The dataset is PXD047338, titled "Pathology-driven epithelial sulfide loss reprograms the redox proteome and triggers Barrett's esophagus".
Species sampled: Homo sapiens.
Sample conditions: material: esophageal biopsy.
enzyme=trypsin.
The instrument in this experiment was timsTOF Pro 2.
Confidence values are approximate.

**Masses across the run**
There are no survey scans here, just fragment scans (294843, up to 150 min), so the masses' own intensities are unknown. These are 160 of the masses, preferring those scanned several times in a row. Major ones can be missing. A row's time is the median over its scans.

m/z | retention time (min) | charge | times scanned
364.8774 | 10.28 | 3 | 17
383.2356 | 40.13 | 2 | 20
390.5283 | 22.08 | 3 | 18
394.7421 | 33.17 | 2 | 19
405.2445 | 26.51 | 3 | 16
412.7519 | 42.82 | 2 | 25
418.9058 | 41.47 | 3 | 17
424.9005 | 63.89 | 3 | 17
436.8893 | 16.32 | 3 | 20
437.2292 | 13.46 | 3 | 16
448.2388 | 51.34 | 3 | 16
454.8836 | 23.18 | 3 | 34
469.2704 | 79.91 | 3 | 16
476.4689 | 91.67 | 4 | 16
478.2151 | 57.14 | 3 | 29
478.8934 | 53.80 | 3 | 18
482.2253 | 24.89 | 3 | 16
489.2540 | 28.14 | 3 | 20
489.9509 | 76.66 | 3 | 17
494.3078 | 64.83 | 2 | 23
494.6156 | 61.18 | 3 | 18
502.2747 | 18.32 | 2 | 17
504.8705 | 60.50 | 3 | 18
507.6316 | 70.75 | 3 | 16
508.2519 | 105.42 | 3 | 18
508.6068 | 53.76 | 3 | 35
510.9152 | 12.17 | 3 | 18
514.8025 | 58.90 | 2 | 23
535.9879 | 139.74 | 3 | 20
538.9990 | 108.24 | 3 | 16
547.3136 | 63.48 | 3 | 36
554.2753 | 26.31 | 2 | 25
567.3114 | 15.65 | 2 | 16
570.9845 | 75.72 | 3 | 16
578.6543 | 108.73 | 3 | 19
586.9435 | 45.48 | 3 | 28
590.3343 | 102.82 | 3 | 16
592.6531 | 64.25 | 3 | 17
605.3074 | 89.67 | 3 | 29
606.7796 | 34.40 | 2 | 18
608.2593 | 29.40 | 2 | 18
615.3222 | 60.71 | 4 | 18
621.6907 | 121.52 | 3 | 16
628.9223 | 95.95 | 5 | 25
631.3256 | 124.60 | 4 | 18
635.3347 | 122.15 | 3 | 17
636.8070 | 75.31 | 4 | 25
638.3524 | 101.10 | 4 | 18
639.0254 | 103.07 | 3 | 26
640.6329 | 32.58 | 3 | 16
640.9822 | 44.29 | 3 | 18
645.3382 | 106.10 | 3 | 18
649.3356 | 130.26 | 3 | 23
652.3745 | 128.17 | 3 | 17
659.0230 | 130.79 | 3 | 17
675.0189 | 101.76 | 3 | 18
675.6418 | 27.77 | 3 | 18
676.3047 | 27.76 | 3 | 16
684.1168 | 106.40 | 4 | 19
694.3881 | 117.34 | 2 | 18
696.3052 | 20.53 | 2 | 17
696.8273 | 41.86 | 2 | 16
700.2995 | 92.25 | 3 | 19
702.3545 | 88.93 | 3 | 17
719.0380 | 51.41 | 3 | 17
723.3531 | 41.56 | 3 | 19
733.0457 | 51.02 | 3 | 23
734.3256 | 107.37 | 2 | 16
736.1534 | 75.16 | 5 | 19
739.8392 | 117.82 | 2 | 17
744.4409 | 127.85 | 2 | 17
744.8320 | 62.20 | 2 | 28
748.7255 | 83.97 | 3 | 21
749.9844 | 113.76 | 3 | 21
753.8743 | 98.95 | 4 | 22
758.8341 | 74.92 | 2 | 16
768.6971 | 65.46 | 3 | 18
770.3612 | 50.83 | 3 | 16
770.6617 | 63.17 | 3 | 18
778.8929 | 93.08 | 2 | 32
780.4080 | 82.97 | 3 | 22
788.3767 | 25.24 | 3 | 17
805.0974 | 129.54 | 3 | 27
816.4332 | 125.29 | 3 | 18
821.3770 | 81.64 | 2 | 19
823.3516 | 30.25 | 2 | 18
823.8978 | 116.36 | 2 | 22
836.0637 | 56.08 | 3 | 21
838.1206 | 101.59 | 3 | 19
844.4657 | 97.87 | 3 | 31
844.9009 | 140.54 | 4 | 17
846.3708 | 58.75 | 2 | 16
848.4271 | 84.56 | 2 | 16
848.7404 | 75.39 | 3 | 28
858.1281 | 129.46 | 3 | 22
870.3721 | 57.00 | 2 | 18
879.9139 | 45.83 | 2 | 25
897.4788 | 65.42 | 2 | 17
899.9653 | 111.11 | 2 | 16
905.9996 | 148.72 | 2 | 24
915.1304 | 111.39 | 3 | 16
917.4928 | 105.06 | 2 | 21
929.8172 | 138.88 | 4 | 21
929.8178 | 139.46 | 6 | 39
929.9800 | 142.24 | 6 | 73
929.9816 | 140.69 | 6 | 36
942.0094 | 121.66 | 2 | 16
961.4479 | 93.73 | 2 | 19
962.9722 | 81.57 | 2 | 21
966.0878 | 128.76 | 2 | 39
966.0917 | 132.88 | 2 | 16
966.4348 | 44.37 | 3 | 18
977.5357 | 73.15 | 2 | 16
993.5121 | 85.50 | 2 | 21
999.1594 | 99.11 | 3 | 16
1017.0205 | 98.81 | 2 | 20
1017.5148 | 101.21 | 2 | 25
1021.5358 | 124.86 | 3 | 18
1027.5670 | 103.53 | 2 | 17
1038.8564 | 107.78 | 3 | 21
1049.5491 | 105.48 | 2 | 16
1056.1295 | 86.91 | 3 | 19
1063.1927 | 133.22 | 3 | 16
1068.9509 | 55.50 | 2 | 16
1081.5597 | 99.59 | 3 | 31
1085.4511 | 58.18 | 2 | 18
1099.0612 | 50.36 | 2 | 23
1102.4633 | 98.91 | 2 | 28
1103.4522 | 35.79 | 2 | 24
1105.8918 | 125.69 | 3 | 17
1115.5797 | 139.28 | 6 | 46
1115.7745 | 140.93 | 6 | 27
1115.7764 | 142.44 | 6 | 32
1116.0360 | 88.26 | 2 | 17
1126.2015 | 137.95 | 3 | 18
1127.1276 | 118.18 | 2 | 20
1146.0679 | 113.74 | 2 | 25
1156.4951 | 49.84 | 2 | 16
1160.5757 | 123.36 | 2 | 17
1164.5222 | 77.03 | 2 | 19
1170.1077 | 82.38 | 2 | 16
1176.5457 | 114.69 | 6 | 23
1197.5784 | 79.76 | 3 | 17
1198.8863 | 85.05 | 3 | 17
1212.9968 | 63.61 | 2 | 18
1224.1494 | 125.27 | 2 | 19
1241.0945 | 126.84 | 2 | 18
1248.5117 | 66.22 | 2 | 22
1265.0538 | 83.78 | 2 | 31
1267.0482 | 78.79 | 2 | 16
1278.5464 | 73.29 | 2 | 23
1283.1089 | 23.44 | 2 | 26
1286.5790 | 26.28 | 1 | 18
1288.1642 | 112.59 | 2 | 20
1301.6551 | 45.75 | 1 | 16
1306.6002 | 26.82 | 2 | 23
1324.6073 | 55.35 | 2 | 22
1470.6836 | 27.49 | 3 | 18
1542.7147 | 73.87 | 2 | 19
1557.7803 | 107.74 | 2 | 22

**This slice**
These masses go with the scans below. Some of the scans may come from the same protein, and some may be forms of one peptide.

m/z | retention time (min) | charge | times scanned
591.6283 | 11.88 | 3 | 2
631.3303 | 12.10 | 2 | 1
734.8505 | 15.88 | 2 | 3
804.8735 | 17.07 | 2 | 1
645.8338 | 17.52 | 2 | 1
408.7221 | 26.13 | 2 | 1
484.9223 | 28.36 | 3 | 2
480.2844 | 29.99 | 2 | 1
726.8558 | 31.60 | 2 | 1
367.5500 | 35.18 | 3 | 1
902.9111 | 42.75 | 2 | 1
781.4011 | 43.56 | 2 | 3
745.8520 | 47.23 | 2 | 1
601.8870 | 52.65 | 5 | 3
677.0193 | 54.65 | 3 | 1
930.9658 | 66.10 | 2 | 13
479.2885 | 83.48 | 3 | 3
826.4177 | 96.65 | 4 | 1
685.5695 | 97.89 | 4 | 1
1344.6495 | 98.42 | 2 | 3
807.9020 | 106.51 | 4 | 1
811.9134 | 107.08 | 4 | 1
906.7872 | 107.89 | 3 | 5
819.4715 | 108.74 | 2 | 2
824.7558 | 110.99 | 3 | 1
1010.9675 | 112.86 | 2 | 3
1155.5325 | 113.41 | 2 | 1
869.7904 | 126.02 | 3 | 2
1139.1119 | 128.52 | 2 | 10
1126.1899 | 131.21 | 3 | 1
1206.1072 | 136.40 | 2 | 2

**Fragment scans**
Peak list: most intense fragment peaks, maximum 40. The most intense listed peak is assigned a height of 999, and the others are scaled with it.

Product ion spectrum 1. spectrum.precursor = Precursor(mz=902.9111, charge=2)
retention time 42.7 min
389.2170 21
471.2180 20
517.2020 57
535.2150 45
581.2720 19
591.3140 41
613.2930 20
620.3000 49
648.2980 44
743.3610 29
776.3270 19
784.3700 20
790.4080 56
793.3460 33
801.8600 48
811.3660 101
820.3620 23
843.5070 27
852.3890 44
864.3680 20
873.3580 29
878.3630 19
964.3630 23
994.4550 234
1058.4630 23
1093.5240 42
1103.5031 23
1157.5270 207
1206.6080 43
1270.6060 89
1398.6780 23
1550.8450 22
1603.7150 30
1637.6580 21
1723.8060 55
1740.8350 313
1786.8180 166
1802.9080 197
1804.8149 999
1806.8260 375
Ions assigned: 389.22 is y3, 591.31 is y5, 790.41 is y7, 994.46 is y9, 1157.53 is y10, 1270.61 is y11, 1398.68 is y13, 801.86 is y15++, 852.39 is y16++, 535.22 is b6, 648.30 is b7, 811.37 is b8, 1093.52 is y10-CH4SO, 1206.61 is y11-CH4SO, 471.22 is b6-CH4SO, 517.20 is b6-H2O, 793.35 is b8-H2O, 1804.81 is parent
Ranking: {"TTGM[Oxidation]GAIYGM[Oxidation]AQTTVDR": 0.99}
From: Sphingosine-1-phosphate lyase 1 (SGPL1, O95470)

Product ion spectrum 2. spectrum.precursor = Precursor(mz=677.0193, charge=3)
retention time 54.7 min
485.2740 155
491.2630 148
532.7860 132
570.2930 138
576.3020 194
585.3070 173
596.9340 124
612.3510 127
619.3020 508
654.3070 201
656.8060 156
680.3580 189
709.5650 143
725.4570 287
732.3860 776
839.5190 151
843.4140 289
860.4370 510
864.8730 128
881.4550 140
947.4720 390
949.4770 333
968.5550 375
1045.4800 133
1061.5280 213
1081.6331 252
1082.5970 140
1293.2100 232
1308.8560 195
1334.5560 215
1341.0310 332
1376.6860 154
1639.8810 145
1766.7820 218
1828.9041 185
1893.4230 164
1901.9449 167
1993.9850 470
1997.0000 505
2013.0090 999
Ions assigned: 619.30 is y5, 732.39 is y6, 860.44 is y7, 947.47 is y8, 1061.53 is y9, 725.46 is b7, 968.56 is b9, 1082.60 is b10, 585.31 is b11++, 843.41 is y7-NH3, 949.48 is y17-H2O++, 532.79 is b10-H2O++, 576.30 is b11-H2O++
Ranking: {"IAIKDALNENSQLQESQK": 0.90}
From: Melanoma inhibitory activity protein 2 (MIA2, Q96PC5)

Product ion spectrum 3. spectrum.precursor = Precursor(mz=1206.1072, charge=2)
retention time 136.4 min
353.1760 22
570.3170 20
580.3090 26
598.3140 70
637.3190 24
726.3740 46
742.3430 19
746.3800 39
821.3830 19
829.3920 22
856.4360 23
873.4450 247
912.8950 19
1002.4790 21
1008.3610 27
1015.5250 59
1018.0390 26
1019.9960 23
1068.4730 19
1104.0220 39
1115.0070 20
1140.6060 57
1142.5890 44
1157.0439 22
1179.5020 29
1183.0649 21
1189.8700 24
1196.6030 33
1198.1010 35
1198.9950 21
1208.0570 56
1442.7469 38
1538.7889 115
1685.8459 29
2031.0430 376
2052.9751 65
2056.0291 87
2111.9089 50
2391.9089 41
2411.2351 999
Ions assigned: 746.38 is y6, 1142.59 is y9, 1538.79 is y13, 1685.85 is y14, 2056.03 is y17, 598.31 is b5, 726.37 is b6, 873.45 is b7, 1140.61 is b10, 1020.00 is y17-NH3++, 580.31 is b5-H2O, 570.32 is a5, 2411.24 is parent
Ranking: {"NQLIEQFPGIEPWLNQIM[Oxidation]PK": 0.90}
From: Malignant T-cell-amplified sequence 1 (MCTS1, Q9ULC4)

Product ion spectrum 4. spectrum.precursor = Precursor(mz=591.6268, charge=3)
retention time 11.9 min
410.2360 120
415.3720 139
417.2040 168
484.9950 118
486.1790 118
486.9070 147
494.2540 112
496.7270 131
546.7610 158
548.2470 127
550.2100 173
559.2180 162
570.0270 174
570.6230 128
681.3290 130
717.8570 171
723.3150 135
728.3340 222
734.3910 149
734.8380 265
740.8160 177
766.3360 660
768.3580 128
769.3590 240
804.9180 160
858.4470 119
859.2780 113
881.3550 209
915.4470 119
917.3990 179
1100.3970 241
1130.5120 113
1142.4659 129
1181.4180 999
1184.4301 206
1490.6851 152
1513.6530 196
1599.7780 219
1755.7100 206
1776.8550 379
Ions assigned: 681.33 is y6, 768.36 is y7, 766.34 is y14++, 858.45 is b8, 546.76 is b10++, 1513.65 is y14-H2O, 728.33 is b7-NH3
Ranking: {"LKSEGETIM[Oxidation]SSSM[Oxidation]GKR": 0.90}
From: Coatomer subunit delta (ARCN1, P48444)

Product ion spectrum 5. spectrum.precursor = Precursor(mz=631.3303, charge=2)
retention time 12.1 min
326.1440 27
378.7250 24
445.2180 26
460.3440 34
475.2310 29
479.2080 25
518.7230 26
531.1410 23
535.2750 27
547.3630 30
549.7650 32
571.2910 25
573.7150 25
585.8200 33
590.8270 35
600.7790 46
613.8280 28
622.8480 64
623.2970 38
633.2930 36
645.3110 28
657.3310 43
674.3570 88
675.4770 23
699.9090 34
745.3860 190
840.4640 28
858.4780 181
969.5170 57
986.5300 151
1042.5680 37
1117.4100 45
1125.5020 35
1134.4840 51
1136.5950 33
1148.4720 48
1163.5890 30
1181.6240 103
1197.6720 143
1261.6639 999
Ions assigned: 674.36 is y6, 745.39 is y7, 858.48 is y8, 986.53 is y9, 657.33 is y6-NH3, 840.46 is y8-H2O, 969.52 is y9-NH3, 571.29 is b5-NH3, 535.28 is b10-H2O++, 1261.66 is parent
Ranking: {"M[Oxidation]KQLANQTVGR": 0.90}
From: Rho GTPase-activating protein 17 (ARHGAP17, Q68EM7)

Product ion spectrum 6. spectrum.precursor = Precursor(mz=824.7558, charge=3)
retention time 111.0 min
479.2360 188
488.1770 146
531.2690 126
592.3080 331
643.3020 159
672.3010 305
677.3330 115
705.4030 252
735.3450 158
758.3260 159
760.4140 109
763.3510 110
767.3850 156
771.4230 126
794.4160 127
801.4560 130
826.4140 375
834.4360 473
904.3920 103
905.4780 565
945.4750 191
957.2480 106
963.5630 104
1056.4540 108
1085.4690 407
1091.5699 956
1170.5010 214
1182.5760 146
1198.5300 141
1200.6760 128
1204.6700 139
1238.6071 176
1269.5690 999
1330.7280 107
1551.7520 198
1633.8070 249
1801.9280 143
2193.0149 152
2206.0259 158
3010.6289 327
Ions assigned: 479.24 is y4, 592.31 is y5, 705.40 is y6, 834.44 is y7, 905.48 is y8, 1091.57 is y10, 1204.67 is y11, 1801.93 is y17
Ranking: {"LAPANGM[Oxidation]PTGENVISVAELINAM[Oxidation]K": 0.90}
From: Mitochondrial proton/calcium exchanger protein (LETM1, O95202)

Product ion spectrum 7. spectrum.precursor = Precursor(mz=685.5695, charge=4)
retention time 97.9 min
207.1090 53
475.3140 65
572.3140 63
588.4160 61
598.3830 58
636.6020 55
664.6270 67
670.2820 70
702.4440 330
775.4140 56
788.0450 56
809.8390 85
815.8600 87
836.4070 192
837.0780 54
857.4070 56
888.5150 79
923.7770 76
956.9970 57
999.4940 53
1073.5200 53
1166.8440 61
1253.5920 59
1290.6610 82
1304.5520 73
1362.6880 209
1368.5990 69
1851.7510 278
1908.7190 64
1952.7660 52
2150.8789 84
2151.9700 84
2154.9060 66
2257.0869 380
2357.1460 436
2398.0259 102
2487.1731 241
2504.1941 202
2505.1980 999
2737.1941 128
Ions assigned: 475.31 is y4, 588.42 is y5, 702.44 is y6, 888.52 is y7, 1290.66 is y10, 2257.09 is y18, 2505.20 is y20, 1851.75 is b15, 2487.17 is y20-H2O, 207.11 is a2
Ranking: {"SFFTDDDKQDHLSWEWNLSIKK": 0.90}
From: Rho GDP-dissociation inhibitor 2 (ARHGDIB, P52566)

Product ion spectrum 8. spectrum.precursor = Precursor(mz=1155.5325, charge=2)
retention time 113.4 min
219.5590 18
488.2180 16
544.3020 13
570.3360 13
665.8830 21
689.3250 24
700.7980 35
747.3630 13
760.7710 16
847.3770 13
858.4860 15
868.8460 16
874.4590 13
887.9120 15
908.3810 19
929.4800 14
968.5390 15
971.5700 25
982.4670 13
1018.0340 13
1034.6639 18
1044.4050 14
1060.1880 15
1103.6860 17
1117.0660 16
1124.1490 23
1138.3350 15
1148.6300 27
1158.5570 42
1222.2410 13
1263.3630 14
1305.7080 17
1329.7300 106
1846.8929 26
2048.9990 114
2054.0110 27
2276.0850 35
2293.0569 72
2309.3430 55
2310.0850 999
Ions assigned: 858.49 is y8, 971.57 is y9, 2049.00 is b18, 2310.09 is parent
Ranking: {"NM[Oxidation]PFQDGQEFELSISVLPDK": 0.60, "another sequence or form": 0.40}
From: Galectin-10 (CLC, Q05315), if the peptide is right

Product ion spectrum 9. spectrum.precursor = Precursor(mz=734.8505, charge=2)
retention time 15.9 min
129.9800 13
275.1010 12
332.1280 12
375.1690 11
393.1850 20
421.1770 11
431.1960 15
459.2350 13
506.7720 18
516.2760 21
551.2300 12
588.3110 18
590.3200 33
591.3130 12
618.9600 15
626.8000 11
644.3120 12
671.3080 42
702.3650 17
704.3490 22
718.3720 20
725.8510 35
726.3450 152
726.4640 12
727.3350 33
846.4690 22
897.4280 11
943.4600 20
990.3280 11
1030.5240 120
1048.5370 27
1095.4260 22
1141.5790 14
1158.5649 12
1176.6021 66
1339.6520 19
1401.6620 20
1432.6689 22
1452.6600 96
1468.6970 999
Ions assigned: 590.32 is y5, 718.37 is y6, 846.47 is y7, 1048.54 is y8, 1176.60 is y10, 1339.65 is y11, 421.18 is b4, 1030.52 is y8-H2O, 275.10 is b2-H2O, 332.13 is b3-H2O, 431.20 is b7-H2O++, 725.85 is parent-H2O++, 726.35 is parent-NH3++, 459.24 is int(W[Oxidation]KQ)
Ranking: {"EYGAW[Oxidation]KQQVESK": 0.90}
From: Galectin-10 (CLC, Q05315)

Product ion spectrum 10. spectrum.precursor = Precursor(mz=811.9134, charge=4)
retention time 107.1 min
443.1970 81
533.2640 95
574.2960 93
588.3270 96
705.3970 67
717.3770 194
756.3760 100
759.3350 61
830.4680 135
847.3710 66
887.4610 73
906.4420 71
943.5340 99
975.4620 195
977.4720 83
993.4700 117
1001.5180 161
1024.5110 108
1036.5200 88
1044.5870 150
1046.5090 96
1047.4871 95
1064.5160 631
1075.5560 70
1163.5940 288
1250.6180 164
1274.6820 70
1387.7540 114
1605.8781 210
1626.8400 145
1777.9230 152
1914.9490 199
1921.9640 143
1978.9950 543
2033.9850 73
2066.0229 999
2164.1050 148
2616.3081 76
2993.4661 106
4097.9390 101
Ions assigned: no assignments
Ranking: none found

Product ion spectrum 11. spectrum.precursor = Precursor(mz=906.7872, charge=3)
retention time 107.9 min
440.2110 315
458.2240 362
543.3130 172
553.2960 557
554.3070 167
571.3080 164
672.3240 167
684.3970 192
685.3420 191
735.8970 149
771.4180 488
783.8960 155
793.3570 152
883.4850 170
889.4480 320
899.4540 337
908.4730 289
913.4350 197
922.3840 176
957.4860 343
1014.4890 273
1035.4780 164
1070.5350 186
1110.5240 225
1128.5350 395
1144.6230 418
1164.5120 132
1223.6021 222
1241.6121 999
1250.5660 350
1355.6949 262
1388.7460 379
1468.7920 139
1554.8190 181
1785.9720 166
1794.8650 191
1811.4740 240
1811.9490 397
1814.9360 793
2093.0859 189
Ions assigned: 793.36 is y7, 922.38 is y8, 1035.48 is y9, 1250.57 is y11, 957.49 is b8, 1355.69 is b12, 1468.79 is b13, 1223.60 is y22-NH3++
Ranking: {"RVQQM[Oxidation]IGQIDGLISQLEM[Oxidation]DQQAGK": 0.90}
From: Mitochondrial proton/calcium exchanger protein (LETM1, O95202)

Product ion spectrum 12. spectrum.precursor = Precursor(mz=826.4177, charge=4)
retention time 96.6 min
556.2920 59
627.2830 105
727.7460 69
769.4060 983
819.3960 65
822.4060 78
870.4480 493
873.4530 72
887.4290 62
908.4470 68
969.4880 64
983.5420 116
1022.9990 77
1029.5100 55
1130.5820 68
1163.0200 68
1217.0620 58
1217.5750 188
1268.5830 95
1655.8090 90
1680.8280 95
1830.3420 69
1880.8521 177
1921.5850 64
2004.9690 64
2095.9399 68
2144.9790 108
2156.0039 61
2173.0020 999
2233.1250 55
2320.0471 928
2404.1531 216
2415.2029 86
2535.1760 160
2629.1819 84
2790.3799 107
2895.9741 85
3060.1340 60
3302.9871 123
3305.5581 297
Ions assigned: 769.41 is y7, 870.45 is y8, 983.54 is y9, 1130.58 is y10, 1680.83 is y14, 908.45 is b8, 1880.85 is b17, 2173.00 is b19, 2320.05 is b20, 1217.06 is b21++, 2233.13 is y19-H2O, 2156.00 is b19-NH3, 2144.98 is a19
Ranking: {"VDKATFM[Oxidation]VGSYGPRPEEYEFLTPVEEAPK": 0.90}
From: Rho GDP-dissociation inhibitor 2 (ARHGDIB, P52566)

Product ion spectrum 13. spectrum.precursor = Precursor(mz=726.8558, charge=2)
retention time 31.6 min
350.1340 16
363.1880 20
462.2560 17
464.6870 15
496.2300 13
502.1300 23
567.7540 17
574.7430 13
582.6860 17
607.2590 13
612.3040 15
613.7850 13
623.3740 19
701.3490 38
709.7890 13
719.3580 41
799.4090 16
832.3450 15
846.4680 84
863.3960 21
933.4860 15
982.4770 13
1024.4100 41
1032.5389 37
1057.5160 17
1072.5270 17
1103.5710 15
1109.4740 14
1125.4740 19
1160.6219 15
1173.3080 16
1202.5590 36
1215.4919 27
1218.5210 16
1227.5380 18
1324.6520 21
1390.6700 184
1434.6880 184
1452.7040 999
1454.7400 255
Relative to scan 9, the neutral mass is about 15.99 Da lighter. The peaks in common include scan 9's y7. Shifted by that mass: that scan's y8 to 1032.54, y10 to 1160.62.
Ions assigned: 363.19 is y3, 462.26 is y4, 846.47 is y7, 1032.54 is y8, 1103.57 is y9, 1160.62 is y10, 350.13 is b3, 607.26 is b5, 863.40 is b7, 496.23 is b8++, 701.35 is y6-NH3, 1072.53 is b9-H2O, 1202.56 is b10-NH3, 1452.70 is parent
Ranking: {"EYGAWKQQVESK": 0.90}
From: Galectin-10 (CLC, Q05315)

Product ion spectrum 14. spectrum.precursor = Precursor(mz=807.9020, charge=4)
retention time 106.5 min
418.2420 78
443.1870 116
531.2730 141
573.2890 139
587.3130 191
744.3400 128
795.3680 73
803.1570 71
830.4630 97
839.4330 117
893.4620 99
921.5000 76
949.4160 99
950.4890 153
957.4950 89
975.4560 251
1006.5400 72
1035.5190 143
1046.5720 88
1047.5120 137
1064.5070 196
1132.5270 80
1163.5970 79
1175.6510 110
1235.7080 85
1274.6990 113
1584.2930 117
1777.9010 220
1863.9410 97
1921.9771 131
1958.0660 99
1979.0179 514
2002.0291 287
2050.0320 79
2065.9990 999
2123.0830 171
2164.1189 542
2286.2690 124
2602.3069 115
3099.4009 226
Ions assigned: 830.46 is y7, 587.31 is y10++, 1274.70 is y11, 1777.90 is y16, 1921.98 is y18, 1979.02 is y19, 2066.00 is y20, 1064.51 is b12, 1163.60 is b13, 2002.03 is y20-CH4SO, 975.46 is b11-H2O, 573.29 is b13-H2O++
Ranking: {"KAPGFGGFGSSAVSGGSTAAM[Oxidation]ITETIIETDKPK": 0.90}
From: Coatomer subunit delta (ARCN1, P48444)

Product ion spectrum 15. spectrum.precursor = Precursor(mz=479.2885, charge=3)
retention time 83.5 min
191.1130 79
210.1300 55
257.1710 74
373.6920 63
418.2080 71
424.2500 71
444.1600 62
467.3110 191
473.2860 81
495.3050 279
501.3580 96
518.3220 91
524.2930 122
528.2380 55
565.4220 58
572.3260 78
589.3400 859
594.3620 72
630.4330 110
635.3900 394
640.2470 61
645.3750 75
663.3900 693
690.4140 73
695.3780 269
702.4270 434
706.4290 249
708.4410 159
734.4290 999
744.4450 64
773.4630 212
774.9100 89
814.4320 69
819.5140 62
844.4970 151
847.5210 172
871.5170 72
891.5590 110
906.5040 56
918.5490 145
Ions assigned: 589.34 is y5, 702.43 is y6, 773.46 is y7, 844.50 is y8, 495.31 is b5, 663.39 is b7, 734.43 is b8, 847.52 is b9, 918.55 is b10, 645.38 is b7-H2O, 257.17 is a3, 706.43 is a8, 819.51 is a9, 473.29 is parent-H2O+++
Ranking: {"AGRPLPAALAFVPR": 0.90}
From: E3 ubiquitin-protein ligase HECTD3 (HECTD3, Q5T447)

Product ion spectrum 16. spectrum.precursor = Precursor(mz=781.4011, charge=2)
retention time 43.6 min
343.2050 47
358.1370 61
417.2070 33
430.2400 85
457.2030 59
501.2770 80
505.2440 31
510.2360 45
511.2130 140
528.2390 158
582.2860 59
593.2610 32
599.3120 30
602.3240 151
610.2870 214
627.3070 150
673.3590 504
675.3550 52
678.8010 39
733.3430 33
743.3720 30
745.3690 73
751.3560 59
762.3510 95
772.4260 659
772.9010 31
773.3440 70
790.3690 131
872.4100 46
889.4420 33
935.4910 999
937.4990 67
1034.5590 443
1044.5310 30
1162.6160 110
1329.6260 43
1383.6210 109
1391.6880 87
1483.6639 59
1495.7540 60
Ions assigned: 343.21 is y3, 430.24 is y4, 501.28 is y5, 602.32 is y6, 673.36 is y7, 772.43 is y8, 935.49 is y9, 1034.56 is y10, 1162.62 is y11, 1391.69 is y13, 528.24 is b5, 627.31 is b6, 790.37 is b7, 889.44 is b8, 511.21 is b5-NH3, 610.29 is b6-NH3, 773.34 is b7-NH3, 872.41 is b8-NH3, 599.31 is a6, 358.14 is int(DNQ), 457.20 is int(VDNQ)
Ranking: {"AVDNQVYVATASPAR": 0.99}
From: Omega-amidase NIT2 (NIT2, Q9NQR4)

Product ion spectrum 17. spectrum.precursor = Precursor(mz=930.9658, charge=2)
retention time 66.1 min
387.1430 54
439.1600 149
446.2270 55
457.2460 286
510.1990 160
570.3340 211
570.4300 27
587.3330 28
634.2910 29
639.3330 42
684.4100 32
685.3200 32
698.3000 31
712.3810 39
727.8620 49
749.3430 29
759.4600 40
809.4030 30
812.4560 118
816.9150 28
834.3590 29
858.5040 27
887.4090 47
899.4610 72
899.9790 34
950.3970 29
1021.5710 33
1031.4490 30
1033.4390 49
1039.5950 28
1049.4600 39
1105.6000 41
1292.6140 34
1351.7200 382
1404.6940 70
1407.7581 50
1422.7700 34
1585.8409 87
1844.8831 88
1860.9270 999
Ions assigned: no assignments
Ranking: no confident match

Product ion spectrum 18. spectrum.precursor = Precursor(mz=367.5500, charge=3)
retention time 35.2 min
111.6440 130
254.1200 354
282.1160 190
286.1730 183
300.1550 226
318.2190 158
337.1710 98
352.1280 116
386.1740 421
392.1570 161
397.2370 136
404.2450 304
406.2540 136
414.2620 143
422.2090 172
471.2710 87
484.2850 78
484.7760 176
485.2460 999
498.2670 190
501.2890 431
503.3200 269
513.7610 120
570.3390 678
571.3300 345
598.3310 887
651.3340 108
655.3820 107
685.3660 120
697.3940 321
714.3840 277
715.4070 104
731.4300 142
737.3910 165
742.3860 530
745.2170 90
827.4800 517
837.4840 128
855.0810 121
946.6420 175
Ions assigned: 404.25 is y4, 503.32 is y5, 731.43 is y7, 501.29 is y9++, 485.25 is b4, 598.33 is b5, 697.39 is b6, 570.34 is a5, 484.29 is int(RDIV)
Ranking: {"VNRDIVSGLK": 0.99}
From: Rho GDP-dissociation inhibitor 2 (ARHGDIB, P52566)

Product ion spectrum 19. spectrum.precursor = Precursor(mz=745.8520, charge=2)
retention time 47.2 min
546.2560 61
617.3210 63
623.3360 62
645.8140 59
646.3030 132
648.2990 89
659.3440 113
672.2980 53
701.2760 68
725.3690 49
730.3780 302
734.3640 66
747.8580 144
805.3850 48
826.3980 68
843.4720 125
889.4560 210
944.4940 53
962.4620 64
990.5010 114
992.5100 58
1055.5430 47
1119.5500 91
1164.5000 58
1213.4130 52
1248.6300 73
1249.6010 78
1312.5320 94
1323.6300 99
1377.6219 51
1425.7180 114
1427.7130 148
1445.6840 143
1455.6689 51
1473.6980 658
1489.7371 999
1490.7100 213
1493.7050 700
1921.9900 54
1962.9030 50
Ions assigned: 546.26 is y4, 659.34 is y5, 730.38 is y6, 843.47 is y7, 990.50 is y8, 1119.55 is y9, 1377.62 is y11, 1055.54 is y9-CH4SO, 1490.71 is parent
Ranking: {"IEEEM[Oxidation]LALQNER": 0.90}
From: Serine/threonine-protein kinase TAO1 (TAOK1, Q7L7X3)

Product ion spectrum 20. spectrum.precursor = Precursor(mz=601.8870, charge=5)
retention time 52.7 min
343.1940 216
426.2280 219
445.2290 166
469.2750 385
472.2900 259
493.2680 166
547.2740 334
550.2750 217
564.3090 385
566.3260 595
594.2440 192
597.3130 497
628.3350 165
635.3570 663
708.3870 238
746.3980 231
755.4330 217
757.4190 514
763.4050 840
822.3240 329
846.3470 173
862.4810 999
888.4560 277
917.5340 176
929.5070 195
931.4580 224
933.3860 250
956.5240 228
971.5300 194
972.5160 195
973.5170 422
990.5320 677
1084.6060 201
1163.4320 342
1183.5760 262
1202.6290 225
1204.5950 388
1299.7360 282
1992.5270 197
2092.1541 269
Ions assigned: 469.28 is y4, 566.33 is y5, 971.53 is y8, 1084.61 is y9, 1299.74 is y11
Ranking: {"APEPHVEEDDDDELDSKLNYKPPPQK": 0.60, "another sequence or form": 0.40}
From: Rho GDP-dissociation inhibitor 2 (ARHGDIB, P52566), if the peptide is right
Probably co-isolated: TLQVQAAQFAK, 2+, precursor 602.84. Ions: 343.19 is b3, 564.31 is y5, 763.41 is y7, 990.53 is y9

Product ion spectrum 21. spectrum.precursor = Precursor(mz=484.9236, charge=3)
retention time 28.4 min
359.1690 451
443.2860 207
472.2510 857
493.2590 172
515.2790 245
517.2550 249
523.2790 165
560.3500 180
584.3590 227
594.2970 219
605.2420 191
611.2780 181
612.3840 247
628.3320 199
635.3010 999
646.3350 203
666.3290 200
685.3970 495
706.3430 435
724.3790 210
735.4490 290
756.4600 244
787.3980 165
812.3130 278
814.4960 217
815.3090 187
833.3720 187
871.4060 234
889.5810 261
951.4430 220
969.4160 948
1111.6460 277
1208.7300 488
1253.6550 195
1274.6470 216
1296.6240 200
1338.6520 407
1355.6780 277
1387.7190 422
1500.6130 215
Ions assigned: 359.17 is b3, 472.25 is b4, 706.34 is b6, 787.40 is b7-H2O
Ranking: {"RSDLYAVEM[Oxidation]KKP": 0.90}
From: Omega-amidase NIT2 (NIT2, Q9NQR4)

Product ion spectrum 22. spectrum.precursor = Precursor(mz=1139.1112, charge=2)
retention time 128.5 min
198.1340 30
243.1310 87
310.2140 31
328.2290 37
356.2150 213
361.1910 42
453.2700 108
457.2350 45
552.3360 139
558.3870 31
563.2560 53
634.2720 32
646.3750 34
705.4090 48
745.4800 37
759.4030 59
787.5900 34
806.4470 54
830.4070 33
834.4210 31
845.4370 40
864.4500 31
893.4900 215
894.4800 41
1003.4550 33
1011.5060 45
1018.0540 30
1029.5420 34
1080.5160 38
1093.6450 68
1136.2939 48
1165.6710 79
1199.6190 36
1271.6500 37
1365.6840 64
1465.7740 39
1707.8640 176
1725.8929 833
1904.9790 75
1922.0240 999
Ions assigned: 705.41 is y7, 806.45 is y8, 893.49 is y9, 1465.77 is y15, 1725.89 is y17, 1922.02 is y19, 1018.05 is y20++, 243.13 is b2, 356.22 is b3, 453.27 is b4, 552.34 is b5, 1271.65 is b12, 1707.86 is y17-H2O, 1904.98 is y19-NH3, 328.23 is a3, 310.21 is int(LPV)
Ranking: {"[Acetyl]-SLLPVPYTEAASLSTGSTVTIK": 0.90}
From: Galectin-10 (CLC, Q05315)

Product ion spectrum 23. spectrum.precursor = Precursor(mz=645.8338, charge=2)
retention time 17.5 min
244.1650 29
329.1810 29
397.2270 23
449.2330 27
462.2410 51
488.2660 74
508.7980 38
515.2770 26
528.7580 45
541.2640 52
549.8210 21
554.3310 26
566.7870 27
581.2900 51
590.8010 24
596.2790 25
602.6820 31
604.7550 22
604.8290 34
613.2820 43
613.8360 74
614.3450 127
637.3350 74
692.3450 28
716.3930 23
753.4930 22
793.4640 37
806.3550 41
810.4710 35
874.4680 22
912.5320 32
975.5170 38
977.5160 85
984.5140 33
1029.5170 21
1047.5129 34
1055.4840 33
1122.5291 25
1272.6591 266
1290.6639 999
Ions assigned: 244.17 is y2, 874.47 is y7, 975.52 is y8, 488.27 is y8++, 1047.51 is b9, 1029.52 is b9-H2O, 613.84 is parent-CH4SO++, 637.34 is parent-NH3++, 1290.66 is parent
Ranking: {"ESVTQIM[Oxidation]KNPK": 0.90}
From: Sphingosine-1-phosphate lyase 1 (SGPL1, O95470)

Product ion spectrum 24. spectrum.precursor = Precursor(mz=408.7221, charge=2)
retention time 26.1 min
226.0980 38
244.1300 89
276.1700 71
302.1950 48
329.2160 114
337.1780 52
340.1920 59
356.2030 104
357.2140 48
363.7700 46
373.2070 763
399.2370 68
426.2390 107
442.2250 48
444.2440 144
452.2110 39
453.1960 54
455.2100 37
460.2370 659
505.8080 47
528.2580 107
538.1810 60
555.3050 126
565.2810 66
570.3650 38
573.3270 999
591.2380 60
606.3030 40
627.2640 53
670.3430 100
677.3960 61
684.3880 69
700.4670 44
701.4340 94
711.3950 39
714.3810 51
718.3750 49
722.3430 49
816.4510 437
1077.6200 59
Ions assigned: 373.21 is y3, 444.24 is b4, 670.34 is b6, 426.24 is b4-H2O, 816.45 is parent, 455.21 is int(DIPE)
Ranking: {"KSDIPEK": 0.55, "another sequence or form": 0.45}

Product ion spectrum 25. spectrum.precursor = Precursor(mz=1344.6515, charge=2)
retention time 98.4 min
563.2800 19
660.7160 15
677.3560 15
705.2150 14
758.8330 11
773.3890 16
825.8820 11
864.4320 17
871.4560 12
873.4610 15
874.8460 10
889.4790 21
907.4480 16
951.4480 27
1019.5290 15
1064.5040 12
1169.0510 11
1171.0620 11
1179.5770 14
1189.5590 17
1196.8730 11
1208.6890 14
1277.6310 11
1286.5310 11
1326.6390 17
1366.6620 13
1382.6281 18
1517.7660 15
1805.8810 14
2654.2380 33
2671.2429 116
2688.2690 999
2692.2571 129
Ions assigned: 864.43 is y7, 951.45 is y8, 563.28 is b5, 889.48 is b8, 773.39 is b7-NH3, 871.46 is b8-H2O, 1277.63 is b11-H2O
Ranking: {"SSFQLLNVEYNSQLNSPATQEYR": 0.60, "another sequence or form": 0.40}
From: Transmembrane protease serine 11D (TMPRSS11D, O60235), if the peptide is right

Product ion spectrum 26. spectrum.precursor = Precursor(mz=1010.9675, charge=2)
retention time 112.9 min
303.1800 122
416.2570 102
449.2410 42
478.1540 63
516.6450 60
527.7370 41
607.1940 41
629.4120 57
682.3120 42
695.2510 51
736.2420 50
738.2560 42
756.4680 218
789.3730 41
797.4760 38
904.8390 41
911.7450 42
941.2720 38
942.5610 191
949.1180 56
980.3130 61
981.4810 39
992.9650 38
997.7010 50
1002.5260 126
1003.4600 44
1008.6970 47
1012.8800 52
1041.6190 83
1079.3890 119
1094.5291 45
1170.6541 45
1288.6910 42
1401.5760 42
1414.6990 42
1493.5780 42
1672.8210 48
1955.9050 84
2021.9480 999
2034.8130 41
Ions assigned: 303.18 is y3, 416.26 is y4, 756.47 is y7, 942.56 is y8, 1041.62 is y9, 1170.65 is y10, 1672.82 is y14, 478.15 is b4, 607.19 is b5, 736.24 is b6, 980.31 is b8, 1079.39 is b9
Ranking: {"M[Oxidation]NSEEEDEVWQVIIGAR": 0.99}
From: Diablo IAP-binding mitochondrial protein (DIABLO, Q9NR28)

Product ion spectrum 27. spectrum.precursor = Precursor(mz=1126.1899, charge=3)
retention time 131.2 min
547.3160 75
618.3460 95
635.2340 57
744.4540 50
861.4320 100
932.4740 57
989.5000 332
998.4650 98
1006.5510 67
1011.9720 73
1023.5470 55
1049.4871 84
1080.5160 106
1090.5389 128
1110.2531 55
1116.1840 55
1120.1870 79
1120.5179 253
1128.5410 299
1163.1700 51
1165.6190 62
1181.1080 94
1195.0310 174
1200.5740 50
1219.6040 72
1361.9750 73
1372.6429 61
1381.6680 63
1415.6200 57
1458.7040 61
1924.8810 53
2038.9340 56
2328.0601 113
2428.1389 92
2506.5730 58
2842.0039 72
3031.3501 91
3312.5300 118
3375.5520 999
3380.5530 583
Ions assigned: 547.32 is y5, 618.35 is y6, 861.43 is y8, 932.47 is y9, 989.50 is y10, 1090.54 is y11, 1381.67 is y13, 2328.06 is y23, 1049.49 is b9, 1219.60 is b11, 1924.88 is b18, 1200.57 is y12-H2O, 1120.19 is parent-H2O+++, 1120.52 is parent-NH3+++
Ranking: {"LETTWM[Oxidation]TAVGLSEM[Oxidation]AAEAAYQTGADQASITAR": 0.90}
From: Diablo IAP-binding mitochondrial protein (DIABLO, Q9NR28)

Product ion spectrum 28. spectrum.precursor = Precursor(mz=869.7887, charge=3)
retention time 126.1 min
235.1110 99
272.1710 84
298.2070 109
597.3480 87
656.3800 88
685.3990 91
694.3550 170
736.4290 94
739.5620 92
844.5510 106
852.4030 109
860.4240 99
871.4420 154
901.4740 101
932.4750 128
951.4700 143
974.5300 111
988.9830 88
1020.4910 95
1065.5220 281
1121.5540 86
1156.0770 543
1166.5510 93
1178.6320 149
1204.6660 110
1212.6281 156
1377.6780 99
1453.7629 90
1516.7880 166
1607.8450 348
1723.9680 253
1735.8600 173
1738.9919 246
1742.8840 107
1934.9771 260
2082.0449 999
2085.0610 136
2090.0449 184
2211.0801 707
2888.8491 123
Ions assigned: 272.17 is y2, 1607.85 is y14, 1735.86 is y15, 932.48 is y16++, 1934.98 is y17, 2082.04 is y18, 2211.08 is y19, 298.21 is b3
Ranking: {"AIIVEFAQQGLNAALFYENKDPR": 0.90}
From: Eukaryotic translation initiation factor 5B (EIF5B, O60841)

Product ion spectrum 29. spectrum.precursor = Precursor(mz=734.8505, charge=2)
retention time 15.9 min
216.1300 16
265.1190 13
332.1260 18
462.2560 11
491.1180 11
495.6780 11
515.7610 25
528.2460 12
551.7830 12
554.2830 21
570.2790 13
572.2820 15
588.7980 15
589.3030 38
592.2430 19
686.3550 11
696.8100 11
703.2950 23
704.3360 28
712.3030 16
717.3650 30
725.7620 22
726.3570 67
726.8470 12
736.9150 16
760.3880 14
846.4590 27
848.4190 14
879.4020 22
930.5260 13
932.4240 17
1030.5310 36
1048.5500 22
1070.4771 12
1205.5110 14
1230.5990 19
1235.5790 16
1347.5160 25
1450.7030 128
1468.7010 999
Relative to scan 13, this peptide measures about 15.99 Da heavier. Recurring here: scan 13's y4 and y7. Moved by the same mass: scan 13's b7 to 879.40, y8 to 1048.55.
Ions assigned: 462.26 is y4, 846.46 is y7, 1048.55 is y8, 588.80 is y10++, 879.40 is b7, 1235.58 is b10, 216.13 is y2-H2O, 1030.53 is y8-H2O, 515.76 is y8-H2O++, 551.78 is y9-NH3++, 332.13 is b3-H2O, 265.12 is a2, 726.36 is parent-NH3++, 1468.70 is parent
Ranking: {"EYGAW[Oxidation]KQQVESK": 0.75, "another sequence or form": 0.25}
From: Galectin-10 (CLC, Q05315), if the peptide is right

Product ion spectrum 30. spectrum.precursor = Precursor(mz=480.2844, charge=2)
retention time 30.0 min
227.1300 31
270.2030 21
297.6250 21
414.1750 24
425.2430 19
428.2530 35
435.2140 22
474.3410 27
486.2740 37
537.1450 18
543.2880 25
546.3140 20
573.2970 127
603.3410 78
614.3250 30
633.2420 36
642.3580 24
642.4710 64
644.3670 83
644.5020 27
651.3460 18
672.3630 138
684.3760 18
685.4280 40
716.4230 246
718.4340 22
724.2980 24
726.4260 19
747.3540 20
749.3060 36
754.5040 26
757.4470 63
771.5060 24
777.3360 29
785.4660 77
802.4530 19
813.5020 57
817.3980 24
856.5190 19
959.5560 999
Ions assigned: 603.34 is y5, 716.42 is y6, 486.27 is b4, 573.30 is b5, 672.36 is b6, 785.47 is b7, 428.25 is y7-NH3++, 644.37 is a6, 959.56 is parent
Ranking: {"SRIESVLR": 0.99}
From: Transmembrane protease serine 11D (TMPRSS11D, O60235)

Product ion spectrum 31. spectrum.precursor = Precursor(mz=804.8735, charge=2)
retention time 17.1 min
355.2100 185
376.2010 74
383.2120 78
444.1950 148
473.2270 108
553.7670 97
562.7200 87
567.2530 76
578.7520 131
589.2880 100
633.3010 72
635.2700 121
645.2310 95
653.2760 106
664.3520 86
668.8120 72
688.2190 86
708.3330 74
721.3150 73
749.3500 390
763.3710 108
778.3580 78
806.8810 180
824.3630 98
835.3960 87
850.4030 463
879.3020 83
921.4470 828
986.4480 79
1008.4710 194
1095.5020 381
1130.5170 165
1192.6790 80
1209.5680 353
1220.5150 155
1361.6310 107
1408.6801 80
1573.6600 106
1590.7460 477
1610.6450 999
Ions assigned: 376.20 is y3, 749.35 is y7, 850.40 is y8, 921.45 is y9, 1008.47 is y10, 1095.50 is y11, 1209.57 is y12, 1361.63 is y14-H2O
Ranking: {"ASAGLNSSATSTANNSR": 0.90}
From: CAP-Gly domain-containing linker protein 4 (CLIP4, Q8N3C7)

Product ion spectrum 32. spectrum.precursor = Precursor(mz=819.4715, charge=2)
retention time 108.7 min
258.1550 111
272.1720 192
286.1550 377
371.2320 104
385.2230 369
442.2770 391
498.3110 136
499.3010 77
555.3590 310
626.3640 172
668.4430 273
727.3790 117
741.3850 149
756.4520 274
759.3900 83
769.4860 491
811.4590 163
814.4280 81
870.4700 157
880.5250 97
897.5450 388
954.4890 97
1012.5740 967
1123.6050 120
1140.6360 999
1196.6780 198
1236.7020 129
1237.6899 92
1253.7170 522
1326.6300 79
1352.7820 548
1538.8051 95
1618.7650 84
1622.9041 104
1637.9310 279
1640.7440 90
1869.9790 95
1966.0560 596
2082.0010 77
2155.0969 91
Ions assigned: 272.17 is y2, 442.28 is y4, 555.36 is y5, 668.44 is y6, 769.49 is y7, 897.55 is y8, 1012.57 is y9, 1140.64 is y10, 1253.72 is y11, 1352.78 is y12, 286.16 is b2, 385.22 is b3, 498.31 is b4, 626.36 is b5, 741.39 is b6, 1196.68 is b10, 880.53 is y8-NH3, 1123.61 is y10-NH3, 1236.70 is y11-NH3, 258.16 is a2, 1637.93 is parent
Ranking: {"VWVLQDQTLIAVPR": 0.99}
From: Interleukin-36 alpha (IL36A, Q9UHA7)

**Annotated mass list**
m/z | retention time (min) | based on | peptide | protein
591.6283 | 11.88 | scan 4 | LKSEGETIM[Oxidation]SSSM[Oxidation]GKR | ARCN1
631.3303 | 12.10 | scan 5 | M[Oxidation]KQLANQTVGR | ARHGAP17
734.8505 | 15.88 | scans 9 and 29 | EYGAW[Oxidation]KQQVESK | CLC
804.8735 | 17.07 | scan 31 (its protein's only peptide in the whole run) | ASAGLNSSATSTANNSR | CLIP4 (rests on one peptide)
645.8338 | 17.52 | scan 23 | ESVTQIM[Oxidation]KNPK | SGPL1
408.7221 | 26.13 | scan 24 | KSDIPEK (uncertain) | -
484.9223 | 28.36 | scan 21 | RSDLYAVEM[Oxidation]KKP | NIT2
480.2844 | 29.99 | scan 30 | SRIESVLR | TMPRSS11D
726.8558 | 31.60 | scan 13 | EYGAWKQQVESK | CLC
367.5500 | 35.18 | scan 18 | VNRDIVSGLK | ARHGDIB
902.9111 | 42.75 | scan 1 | TTGM[Oxidation]GAIYGM[Oxidation]AQTTVDR | SGPL1
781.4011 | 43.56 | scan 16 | AVDNQVYVATASPAR | NIT2
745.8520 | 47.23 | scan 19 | IEEEM[Oxidation]LALQNER | TAOK1
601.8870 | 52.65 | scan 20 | APEPHVEEDDDDELDSKLNYKPPPQK (uncertain) | ARHGDIB, if the peptide is right
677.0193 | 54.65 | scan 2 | IAIKDALNENSQLQESQK | MIA2
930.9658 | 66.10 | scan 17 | unassigned | -
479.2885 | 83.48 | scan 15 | AGRPLPAALAFVPR | HECTD3
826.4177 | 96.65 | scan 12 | VDKATFM[Oxidation]VGSYGPRPEEYEFLTPVEEAPK | ARHGDIB
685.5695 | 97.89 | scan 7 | SFFTDDDKQDHLSWEWNLSIKK | ARHGDIB
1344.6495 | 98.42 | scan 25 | SSFQLLNVEYNSQLNSPATQEYR (uncertain) | TMPRSS11D, if the peptide is right
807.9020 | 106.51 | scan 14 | KAPGFGGFGSSAVSGGSTAAM[Oxidation]ITETIIETDKPK | ARCN1
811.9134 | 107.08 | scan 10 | unassigned | -
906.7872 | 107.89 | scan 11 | RVQQM[Oxidation]IGQIDGLISQLEM[Oxidation]DQQAGK | LETM1
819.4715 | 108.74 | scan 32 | VWVLQDQTLIAVPR | IL36A
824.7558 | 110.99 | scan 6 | LAPANGM[Oxidation]PTGENVISVAELINAM[Oxidation]K | LETM1
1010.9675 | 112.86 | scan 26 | M[Oxidation]NSEEEDEVWQVIIGAR | DIABLO
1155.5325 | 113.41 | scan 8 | NM[Oxidation]PFQDGQEFELSISVLPDK (uncertain) | CLC, if the peptide is right
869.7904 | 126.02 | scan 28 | AIIVEFAQQGLNAALFYENKDPR | EIF5B
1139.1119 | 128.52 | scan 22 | [Acetyl]-SLLPVPYTEAASLSTGSTVTIK | CLC
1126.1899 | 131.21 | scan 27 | LETTWM[Oxidation]TAVGLSEM[Oxidation]AAEAAYQTGADQASITAR | DIABLO
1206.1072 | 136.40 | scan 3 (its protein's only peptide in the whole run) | NQLIEQFPGIEPWLNQIM[Oxidation]PK | MCTS1 (rests on one peptide)

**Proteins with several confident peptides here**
- Scans 1 and 23: 2 peptides of Sphingosine-1-phosphate lyase 1 (SGPL1, O95470). These scans cover residues 506-516 and 519-535 of its 568 residues.
- Scans 4 and 14: 2 peptides of Coatomer subunit delta (ARCN1, P48444). These scans cover residues 179-211 and 242-257 of its 511 residues.
- Scans 6 and 11: 2 peptides of Mitochondrial proton/calcium exchanger protein (LETM1, O95202). These scans cover residues 611-658 of its 739 residues.
- Scans 7, 12 and 18: 3 peptides of Rho GDP-dissociation inhibitor 2 (ARHGDIB, P52566). These scans cover residues 115-124, 136-164 and 176-197 of its 201 residues. Scan 20 may belong here too.
- Scans 9, 13 and 22: 2 peptides of Galectin-10 (CLC, Q05315). These scans cover residues 2-23 and 68-79 of its 142 residues. Scans 8 and 29 may belong here too.
- Scans 16 and 21: 2 peptides of Omega-amidase NIT2 (NIT2, Q9NQR4). These scans cover residues 196-210 and 265-276 of its 276 residues.
- Scans 26 and 27: 2 peptides of Diablo IAP-binding mitochondrial protein (DIABLO, Q9NR28). These scans cover residues 124-140 and 153-184 of its 239 residues.